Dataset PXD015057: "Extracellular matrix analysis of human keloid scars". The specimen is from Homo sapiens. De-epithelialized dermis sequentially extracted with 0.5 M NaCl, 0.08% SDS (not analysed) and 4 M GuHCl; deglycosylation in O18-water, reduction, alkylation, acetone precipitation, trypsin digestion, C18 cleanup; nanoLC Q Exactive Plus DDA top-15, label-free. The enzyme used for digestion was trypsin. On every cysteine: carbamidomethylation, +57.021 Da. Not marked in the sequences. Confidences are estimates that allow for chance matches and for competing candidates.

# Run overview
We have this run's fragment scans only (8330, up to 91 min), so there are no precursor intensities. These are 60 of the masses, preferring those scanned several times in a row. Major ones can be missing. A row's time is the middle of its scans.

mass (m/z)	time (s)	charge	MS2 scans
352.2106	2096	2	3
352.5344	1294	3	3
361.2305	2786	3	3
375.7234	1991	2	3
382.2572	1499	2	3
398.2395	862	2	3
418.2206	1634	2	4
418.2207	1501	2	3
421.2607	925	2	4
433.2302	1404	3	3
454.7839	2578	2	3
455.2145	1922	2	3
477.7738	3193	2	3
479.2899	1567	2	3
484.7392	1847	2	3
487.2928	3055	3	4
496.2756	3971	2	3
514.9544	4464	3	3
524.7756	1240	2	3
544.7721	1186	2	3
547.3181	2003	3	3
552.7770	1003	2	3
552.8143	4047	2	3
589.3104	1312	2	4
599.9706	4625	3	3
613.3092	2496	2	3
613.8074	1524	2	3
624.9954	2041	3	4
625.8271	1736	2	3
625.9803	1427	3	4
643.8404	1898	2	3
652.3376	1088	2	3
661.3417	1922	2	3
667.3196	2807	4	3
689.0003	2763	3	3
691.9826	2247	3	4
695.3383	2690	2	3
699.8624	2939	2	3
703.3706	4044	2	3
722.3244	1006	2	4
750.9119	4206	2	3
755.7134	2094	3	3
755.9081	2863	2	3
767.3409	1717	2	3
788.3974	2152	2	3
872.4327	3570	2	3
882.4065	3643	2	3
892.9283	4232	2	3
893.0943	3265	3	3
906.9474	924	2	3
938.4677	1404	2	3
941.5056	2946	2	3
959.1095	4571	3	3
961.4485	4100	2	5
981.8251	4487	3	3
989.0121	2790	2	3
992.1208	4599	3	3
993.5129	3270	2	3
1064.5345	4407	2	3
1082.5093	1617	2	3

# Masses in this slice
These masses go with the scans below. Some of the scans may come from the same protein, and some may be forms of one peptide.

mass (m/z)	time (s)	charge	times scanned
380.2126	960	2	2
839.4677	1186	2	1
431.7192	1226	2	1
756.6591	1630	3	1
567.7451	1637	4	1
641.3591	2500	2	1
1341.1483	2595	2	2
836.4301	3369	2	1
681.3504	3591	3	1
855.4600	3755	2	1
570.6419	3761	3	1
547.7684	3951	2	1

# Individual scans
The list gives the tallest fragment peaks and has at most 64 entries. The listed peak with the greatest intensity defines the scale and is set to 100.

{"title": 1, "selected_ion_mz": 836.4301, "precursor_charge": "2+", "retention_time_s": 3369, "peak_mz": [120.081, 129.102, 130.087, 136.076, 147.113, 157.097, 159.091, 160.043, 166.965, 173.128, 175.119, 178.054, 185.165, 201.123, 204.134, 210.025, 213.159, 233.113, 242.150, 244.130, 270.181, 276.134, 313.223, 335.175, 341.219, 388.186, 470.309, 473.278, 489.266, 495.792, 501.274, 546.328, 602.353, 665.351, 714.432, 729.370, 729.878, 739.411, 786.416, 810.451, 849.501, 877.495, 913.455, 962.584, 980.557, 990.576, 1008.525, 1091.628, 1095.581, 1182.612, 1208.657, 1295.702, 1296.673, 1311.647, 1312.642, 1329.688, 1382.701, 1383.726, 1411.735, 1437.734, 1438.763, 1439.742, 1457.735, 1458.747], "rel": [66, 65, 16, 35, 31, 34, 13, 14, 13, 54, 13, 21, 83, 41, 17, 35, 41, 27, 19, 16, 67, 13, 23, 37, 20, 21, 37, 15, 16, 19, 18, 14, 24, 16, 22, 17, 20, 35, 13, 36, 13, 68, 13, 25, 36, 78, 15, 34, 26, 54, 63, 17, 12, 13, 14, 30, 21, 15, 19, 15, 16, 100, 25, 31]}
First choice: LVGPAFLDGPQSLDDK (0.90)
Annotation: 185.165 a2; 270.181 b3; 120.081 imm F; 129.102 y1-H2O; 1182.612 b12; 213.159 b2; 147.113 y1; 1095.581 b11; 1295.702 b13; 244.130 y2-H2O; 130.087 y1-NH3

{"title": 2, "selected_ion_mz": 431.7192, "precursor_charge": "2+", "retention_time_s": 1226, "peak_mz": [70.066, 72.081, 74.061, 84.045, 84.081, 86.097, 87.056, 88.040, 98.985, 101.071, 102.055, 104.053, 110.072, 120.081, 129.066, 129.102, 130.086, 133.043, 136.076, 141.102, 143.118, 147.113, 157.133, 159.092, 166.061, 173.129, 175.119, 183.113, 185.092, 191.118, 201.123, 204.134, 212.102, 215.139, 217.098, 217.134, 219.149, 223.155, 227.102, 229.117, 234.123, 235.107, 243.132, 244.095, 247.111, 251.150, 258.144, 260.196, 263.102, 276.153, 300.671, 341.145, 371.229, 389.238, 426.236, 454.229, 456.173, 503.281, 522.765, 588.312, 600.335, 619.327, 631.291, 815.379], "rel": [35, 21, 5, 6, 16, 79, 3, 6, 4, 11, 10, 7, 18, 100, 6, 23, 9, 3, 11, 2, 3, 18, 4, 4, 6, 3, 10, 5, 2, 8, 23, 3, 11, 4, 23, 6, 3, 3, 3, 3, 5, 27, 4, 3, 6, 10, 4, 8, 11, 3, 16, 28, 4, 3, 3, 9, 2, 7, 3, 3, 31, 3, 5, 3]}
First choice: FDPNEIK (0.99)
Annotation: 120.081 imm F; 86.097 imm L/I; 70.066 imm P; 600.335 y5; 341.145 int. PNE; 235.107 a2; 129.102 y1-H2O; 147.113 y1; 84.081 imm K-NH3; 300.671 y5++; 263.102 b2; 212.102 int. PN; 102.055 imm E; 130.086 y1-NH3; 454.229 int. PNEI; 260.196 y2; 503.281 y4; 88.040 imm D; 84.045 imm E-H2O; 243.132 int. EI; 371.229 y3-H2O; 215.139 int. EI-CO; 87.056 imm N; 389.238 y3; 456.173 int. DPNE

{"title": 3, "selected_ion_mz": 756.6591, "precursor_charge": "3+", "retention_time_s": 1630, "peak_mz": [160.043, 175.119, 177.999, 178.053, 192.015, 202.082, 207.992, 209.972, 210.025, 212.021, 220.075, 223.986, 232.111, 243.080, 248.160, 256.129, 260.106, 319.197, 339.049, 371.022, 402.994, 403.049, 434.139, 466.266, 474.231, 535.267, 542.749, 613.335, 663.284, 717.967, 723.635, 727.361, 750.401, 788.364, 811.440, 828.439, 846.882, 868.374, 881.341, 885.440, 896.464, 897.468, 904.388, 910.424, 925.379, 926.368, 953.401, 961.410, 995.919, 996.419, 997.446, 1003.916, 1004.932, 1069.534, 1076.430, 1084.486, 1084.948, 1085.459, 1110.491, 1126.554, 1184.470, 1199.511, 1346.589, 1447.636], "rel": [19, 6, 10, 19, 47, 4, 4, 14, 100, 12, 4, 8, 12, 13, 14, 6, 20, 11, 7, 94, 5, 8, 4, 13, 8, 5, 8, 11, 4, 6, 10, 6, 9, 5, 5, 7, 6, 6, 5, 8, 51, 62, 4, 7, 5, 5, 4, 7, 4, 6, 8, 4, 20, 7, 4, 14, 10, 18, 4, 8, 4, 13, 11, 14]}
First choice: VCSNDN[Deamidated]KTFDSSCHFFATK isolated at M+2 (0.50) or VCSN[Deamidated]DNKTFDSSCHFFATK isolated at M+2 (0.40)
Annotation, taking the likeliest candidate: 260.106 b2; 1084.486 y9; 248.160 y2; 1447.636 y12; 466.266 y4; 1199.511 y10; 232.111 a2; 319.197 y3; 1346.589 y11; 613.335 y5; 750.401 y6; 997.446 y8; 542.749 y9++; 910.424 y7; 788.364 y13++; 1003.916 y17++

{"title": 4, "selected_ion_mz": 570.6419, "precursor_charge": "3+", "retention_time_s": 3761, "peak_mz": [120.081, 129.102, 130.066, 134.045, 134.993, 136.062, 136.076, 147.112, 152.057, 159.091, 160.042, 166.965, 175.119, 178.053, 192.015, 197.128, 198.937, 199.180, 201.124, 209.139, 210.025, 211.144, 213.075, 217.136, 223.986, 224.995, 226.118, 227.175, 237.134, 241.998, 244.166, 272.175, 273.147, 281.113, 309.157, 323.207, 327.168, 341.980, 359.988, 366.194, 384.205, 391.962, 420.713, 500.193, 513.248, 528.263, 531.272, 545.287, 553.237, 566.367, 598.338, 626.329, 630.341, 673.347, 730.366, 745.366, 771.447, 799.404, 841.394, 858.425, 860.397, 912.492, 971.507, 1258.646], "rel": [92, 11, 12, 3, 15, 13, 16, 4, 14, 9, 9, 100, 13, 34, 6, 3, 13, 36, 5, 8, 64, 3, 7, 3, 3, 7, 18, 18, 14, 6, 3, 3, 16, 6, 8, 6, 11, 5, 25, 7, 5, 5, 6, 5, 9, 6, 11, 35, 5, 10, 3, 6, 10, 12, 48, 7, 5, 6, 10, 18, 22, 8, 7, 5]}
First choice: LLPQTWLQGGAPCLR (0.99)
Annotation: 730.366 y7; 199.180 a2; 545.287 y4; 858.425 y8; 227.175 b2; 226.118 int. GAP; 273.147 y4++; 175.119 y1; 673.347 y6; 327.168 int. PQT; 841.394 y8-NH3; 159.091 imm W; 513.248 int. PQTW; 309.157 int. PQT-H2O; 971.507 y9; 528.263 y4-NH3; 626.329 int. PQTWL; 1258.646 y11

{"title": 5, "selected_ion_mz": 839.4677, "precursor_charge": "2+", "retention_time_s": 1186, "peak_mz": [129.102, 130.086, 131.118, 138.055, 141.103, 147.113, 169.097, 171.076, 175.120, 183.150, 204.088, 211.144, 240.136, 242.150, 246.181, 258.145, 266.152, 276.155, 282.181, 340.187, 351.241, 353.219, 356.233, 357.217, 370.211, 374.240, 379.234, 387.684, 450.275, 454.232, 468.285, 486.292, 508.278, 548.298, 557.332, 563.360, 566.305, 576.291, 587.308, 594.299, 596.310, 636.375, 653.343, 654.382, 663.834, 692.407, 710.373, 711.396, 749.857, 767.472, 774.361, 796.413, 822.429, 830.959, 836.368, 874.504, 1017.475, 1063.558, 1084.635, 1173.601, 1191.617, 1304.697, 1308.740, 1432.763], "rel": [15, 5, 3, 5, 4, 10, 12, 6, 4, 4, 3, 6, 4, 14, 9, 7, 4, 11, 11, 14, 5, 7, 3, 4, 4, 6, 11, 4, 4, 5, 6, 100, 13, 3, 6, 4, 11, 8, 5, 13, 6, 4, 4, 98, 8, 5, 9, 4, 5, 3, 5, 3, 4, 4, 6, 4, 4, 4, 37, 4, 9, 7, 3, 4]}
First choice: LQQSHPLSATQIQVK (0.99)
Annotation: 1084.635 y10; 129.102 y1-H2O; 242.150 b2; 594.299 b5; 566.305 a5; 147.113 y1; 1191.617 b11; 246.181 y2; 576.291 b5-H2O; 1304.697 b12; 596.310 b11++; 374.240 y3; 587.308 b11-H2O++; 130.086 y1-NH3; 1432.763 b13; 357.217 y3-NH3; 370.211 b3; 1063.558 b10; 1173.601 b11-H2O; 874.504 y8; 830.959 parent-NH3++; 1308.740 y12

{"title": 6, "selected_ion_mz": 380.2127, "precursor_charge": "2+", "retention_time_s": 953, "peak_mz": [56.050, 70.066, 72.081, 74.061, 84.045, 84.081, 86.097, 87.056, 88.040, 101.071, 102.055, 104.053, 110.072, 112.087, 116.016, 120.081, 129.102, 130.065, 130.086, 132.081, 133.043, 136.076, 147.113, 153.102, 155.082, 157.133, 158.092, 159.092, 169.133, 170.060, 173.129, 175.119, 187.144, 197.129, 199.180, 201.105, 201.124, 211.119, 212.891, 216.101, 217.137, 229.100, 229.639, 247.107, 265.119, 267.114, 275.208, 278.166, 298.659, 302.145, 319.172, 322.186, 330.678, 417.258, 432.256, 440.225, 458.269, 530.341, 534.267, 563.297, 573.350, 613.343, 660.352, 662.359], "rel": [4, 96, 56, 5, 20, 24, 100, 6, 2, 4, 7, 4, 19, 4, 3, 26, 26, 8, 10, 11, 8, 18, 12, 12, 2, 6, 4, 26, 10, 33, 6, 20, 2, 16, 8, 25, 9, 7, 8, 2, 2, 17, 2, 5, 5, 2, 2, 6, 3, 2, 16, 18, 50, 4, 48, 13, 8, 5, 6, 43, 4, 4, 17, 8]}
First choice: VPMISGR (0.99)
Annotation: 86.097 imm L/I; 70.066 imm P; 72.081 imm V; 330.678 y6++; 432.256 y4; 563.297 y5; 201.105 int. PM-CO; 175.119 y1; 229.100 int. PM; 660.352 y6; 197.129 b2; 319.172 y3; 169.133 a2; 201.124 int. IS; 173.129 int. IS-CO; 104.053 imm M; 112.087 imm R-NH3; 158.092 y1-NH3; 302.145 y3-NH3

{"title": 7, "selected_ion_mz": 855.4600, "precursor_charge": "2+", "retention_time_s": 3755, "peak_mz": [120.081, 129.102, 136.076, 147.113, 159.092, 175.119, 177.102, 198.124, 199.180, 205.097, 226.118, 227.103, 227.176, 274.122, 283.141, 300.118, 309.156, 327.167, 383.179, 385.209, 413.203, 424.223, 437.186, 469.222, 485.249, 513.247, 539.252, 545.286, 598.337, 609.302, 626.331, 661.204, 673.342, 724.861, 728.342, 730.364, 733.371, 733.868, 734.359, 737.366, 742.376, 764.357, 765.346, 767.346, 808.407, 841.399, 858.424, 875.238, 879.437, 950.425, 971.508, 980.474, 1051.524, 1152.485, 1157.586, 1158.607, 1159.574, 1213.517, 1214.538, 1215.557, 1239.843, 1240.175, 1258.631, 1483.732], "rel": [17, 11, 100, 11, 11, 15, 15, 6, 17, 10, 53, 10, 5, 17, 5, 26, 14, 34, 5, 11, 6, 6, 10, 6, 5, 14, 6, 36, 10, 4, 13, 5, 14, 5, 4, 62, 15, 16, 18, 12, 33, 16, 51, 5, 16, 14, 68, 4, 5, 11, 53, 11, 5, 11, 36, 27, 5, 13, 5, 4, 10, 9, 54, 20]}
Same neutral mass as scan 4, in a different charge state and at about the same time. Recurring here: that scan's b2, y1, y4, y6, y7, y8, y9 and y11.
First choice: LLPQTWLQGGAPCLR (0.99)
Annotation: 858.424 y8; 730.364 y7; 1258.631 y11; 226.118 int. PQ; 971.508 y9; 545.286 y4; 1157.586 y10; 327.167 int. PQT; 742.376 y13++; 1483.732 y13; 199.180 a2; 733.868 y13-NH3++; 733.371 y13-H2O++; 175.119 y1; 841.399 y8-NH3; 309.156 int. PQT-H2O; 673.342 y6; 513.247 int. PQTW; 626.331 int. PQTWL; 159.092 imm W; 198.124 int. PQ-CO; 283.141 int. GGAP; 485.249 int. WLQG; 227.176 b2
Probably co-isolated: LCYVALDFEQEM[Oxidation]ATAASSSSLEK (3+, m/z 856.07): 147.113 y1; 274.122 b2; 437.186 b3; 737.366 y7; 808.407 y8; 879.437 y9; 1051.524 y11

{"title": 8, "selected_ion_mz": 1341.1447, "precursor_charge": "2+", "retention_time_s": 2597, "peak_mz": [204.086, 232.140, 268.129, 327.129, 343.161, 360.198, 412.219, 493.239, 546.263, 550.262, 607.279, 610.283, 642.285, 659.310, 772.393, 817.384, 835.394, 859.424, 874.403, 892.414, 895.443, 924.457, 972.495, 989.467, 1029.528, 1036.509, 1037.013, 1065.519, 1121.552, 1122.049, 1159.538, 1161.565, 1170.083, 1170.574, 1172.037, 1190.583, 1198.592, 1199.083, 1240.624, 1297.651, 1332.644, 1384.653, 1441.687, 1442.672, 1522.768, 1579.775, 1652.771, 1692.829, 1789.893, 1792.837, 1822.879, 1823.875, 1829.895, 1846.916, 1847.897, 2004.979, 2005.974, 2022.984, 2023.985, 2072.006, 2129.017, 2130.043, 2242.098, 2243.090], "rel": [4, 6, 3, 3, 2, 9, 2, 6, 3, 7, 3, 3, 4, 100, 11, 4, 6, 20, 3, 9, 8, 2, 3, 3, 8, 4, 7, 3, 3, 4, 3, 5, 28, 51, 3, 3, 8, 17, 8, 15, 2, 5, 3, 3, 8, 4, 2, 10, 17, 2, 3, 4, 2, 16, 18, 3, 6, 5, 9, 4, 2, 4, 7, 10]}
First choice: no peptide assigned

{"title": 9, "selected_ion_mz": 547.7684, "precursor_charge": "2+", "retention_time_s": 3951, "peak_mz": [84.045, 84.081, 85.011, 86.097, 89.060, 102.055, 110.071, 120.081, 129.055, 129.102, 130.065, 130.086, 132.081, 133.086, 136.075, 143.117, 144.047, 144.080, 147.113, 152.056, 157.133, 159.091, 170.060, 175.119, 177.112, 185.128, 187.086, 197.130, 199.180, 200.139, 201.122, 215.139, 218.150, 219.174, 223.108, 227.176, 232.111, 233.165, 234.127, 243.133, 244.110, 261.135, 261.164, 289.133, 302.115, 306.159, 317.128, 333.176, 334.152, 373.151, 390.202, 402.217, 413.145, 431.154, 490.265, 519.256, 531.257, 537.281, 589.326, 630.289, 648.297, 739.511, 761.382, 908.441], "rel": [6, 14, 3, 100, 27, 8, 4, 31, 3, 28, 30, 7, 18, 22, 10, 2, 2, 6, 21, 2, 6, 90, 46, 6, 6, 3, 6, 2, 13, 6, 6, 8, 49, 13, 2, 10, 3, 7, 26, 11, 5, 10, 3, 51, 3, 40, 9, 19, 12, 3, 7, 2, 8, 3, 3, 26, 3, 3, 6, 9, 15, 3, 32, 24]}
First choice: WFLEWDAK (0.99)
Annotation: 86.097 imm L/I; 159.091 imm W; 218.150 y2; 306.159 a2; 761.382 y6; 120.081 imm F; 129.102 y1-H2O; 519.256 y4; 908.441 y7; 147.113 y1; 333.176 y3; 648.297 y5; 84.081 imm K-NH3; 334.152 b2; 243.133 int. LE; 630.289 y5-H2O; 215.139 int. LE-CO; 413.145 int. EWD-H2O; 102.055 imm E; 130.086 y1-NH3; 390.202 int. FLE; 200.139 y2-H2O; 84.045 imm E-H2O; 201.122 y2-NH3; 373.151 int. WDA; 302.115 int. WD; 431.154 int. EWD

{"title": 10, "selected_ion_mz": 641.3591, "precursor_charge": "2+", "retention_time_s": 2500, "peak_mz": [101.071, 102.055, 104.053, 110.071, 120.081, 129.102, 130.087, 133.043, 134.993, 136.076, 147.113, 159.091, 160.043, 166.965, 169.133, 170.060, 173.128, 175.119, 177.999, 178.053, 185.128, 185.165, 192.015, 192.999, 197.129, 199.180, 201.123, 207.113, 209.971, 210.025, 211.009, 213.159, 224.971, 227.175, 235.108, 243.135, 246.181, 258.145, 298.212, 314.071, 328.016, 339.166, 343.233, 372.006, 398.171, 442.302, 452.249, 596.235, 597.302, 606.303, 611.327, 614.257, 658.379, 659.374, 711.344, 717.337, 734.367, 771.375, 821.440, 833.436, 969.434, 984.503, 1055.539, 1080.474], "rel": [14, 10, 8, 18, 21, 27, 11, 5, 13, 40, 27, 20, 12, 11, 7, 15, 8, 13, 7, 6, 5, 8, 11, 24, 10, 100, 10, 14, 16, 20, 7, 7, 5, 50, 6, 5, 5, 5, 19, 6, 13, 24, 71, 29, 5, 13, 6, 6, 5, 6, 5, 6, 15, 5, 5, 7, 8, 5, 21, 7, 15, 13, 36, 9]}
First choice: LIAYYSEVPVK (0.99)
Annotation: 199.180 a2; 343.233 y3; 227.175 b2; 136.076 imm Y; 1055.539 y9; 129.102 y1-H2O; 147.113 y1; 821.440 y7; 298.212 b3; 658.379 y6; 207.113 int. AY-CO; 984.503 y8; 442.302 y4; 130.087 y1-NH3; 102.055 imm E; 197.129 int. VP; 169.133 int. VP-CO; 235.108 int. AY; 185.128 int. IA; 398.171 int. AYY; 246.181 y2

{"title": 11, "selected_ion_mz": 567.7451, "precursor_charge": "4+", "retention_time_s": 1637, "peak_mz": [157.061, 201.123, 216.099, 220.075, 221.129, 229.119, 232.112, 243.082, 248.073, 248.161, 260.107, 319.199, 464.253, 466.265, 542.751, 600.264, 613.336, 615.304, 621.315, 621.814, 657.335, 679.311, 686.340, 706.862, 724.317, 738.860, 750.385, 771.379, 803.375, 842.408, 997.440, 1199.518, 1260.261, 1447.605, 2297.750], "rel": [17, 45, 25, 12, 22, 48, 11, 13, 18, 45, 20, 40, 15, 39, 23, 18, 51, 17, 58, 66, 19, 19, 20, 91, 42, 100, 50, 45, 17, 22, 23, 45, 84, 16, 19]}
First choice: VCSNDN[Deamidated]KTFDSSCHFFATK isolated at M+2 (0.45) or VCSN[Deamidated]DNKTFDSSCHFFATK isolated at M+2 (0.40)
Annotation, taking the likeliest candidate: 613.336 y5; 750.385 y6; 248.161 y2; 1199.518 y10; 724.317 y12++; 319.199 y3; 466.265 y4; 997.440 y8; 542.751 y9++; 260.107 b2; 600.264 y10++; 1447.605 y12; 232.112 a2

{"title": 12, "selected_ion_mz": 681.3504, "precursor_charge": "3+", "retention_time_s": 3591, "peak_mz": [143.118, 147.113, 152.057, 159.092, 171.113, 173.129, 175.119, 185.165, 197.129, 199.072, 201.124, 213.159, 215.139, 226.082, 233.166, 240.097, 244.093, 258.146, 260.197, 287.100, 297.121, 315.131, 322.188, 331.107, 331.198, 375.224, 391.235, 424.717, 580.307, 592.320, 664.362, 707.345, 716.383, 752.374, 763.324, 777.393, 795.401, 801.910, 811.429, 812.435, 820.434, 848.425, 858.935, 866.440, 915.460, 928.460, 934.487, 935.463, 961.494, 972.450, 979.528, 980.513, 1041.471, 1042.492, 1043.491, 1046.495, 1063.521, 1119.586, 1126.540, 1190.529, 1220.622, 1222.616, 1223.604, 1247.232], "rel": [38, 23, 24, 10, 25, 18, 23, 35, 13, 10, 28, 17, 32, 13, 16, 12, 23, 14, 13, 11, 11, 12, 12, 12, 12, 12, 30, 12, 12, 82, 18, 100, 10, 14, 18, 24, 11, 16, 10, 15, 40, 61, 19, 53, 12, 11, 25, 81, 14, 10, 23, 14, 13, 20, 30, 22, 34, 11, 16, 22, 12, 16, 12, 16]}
First choice: ELSLHTNALQDLDGNVFR (0.99)
Annotation: 707.345 y6; 592.320 y5; 935.463 y8; 848.425 b8-H2O; 866.440 b8; 820.434 y7; 1063.521 y9; 215.139 a2; 201.124 int. LS; 777.393 b7-H2O; 244.093 int. QD; 175.119 y1; 979.528 b9; 1046.495 y9-NH3; 173.129 int. LS-CO; 1222.616 b11; 424.717 b8-H2O++; 322.188 y2; 580.307 b5; 795.401 b7; 287.100 int. DGN

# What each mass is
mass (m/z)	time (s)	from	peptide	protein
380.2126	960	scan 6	VPMISGR	TYMP
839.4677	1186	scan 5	LQQSHPLSATQIQVK	SPTAN1
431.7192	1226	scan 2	FDPNEIK	RPL12
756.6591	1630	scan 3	VCSNDN[Deamidated]KTFDSSCHFFATK isolated at M+2 (uncertain)	SPARC
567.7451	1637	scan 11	VCSNDN[Deamidated]KTFDSSCHFFATK isolated at M+2 (uncertain)	SPARC
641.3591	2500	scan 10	LIAYYSEVPVK	MXRA5
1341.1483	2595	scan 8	unassigned	-
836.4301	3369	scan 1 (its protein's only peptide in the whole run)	LVGPAFLDGPQSLDDK	SPATA31F1 (rests on one peptide)
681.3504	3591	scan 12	ELSLHTNALQDLDGNVFR	LRRC15
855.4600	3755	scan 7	LLPQTWLQGGAPCLR	CPXM1
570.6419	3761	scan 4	LLPQTWLQGGAPCLR	CPXM1
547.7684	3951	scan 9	WFLEWDAK	MXRA5

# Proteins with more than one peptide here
- Scans 9 and 10: 2 peptides of Matrix-remodeling-associated protein 5 (MXRA5, Q9NR99). These scans cover residues 227-234 and 380-390 of its 2828 residues.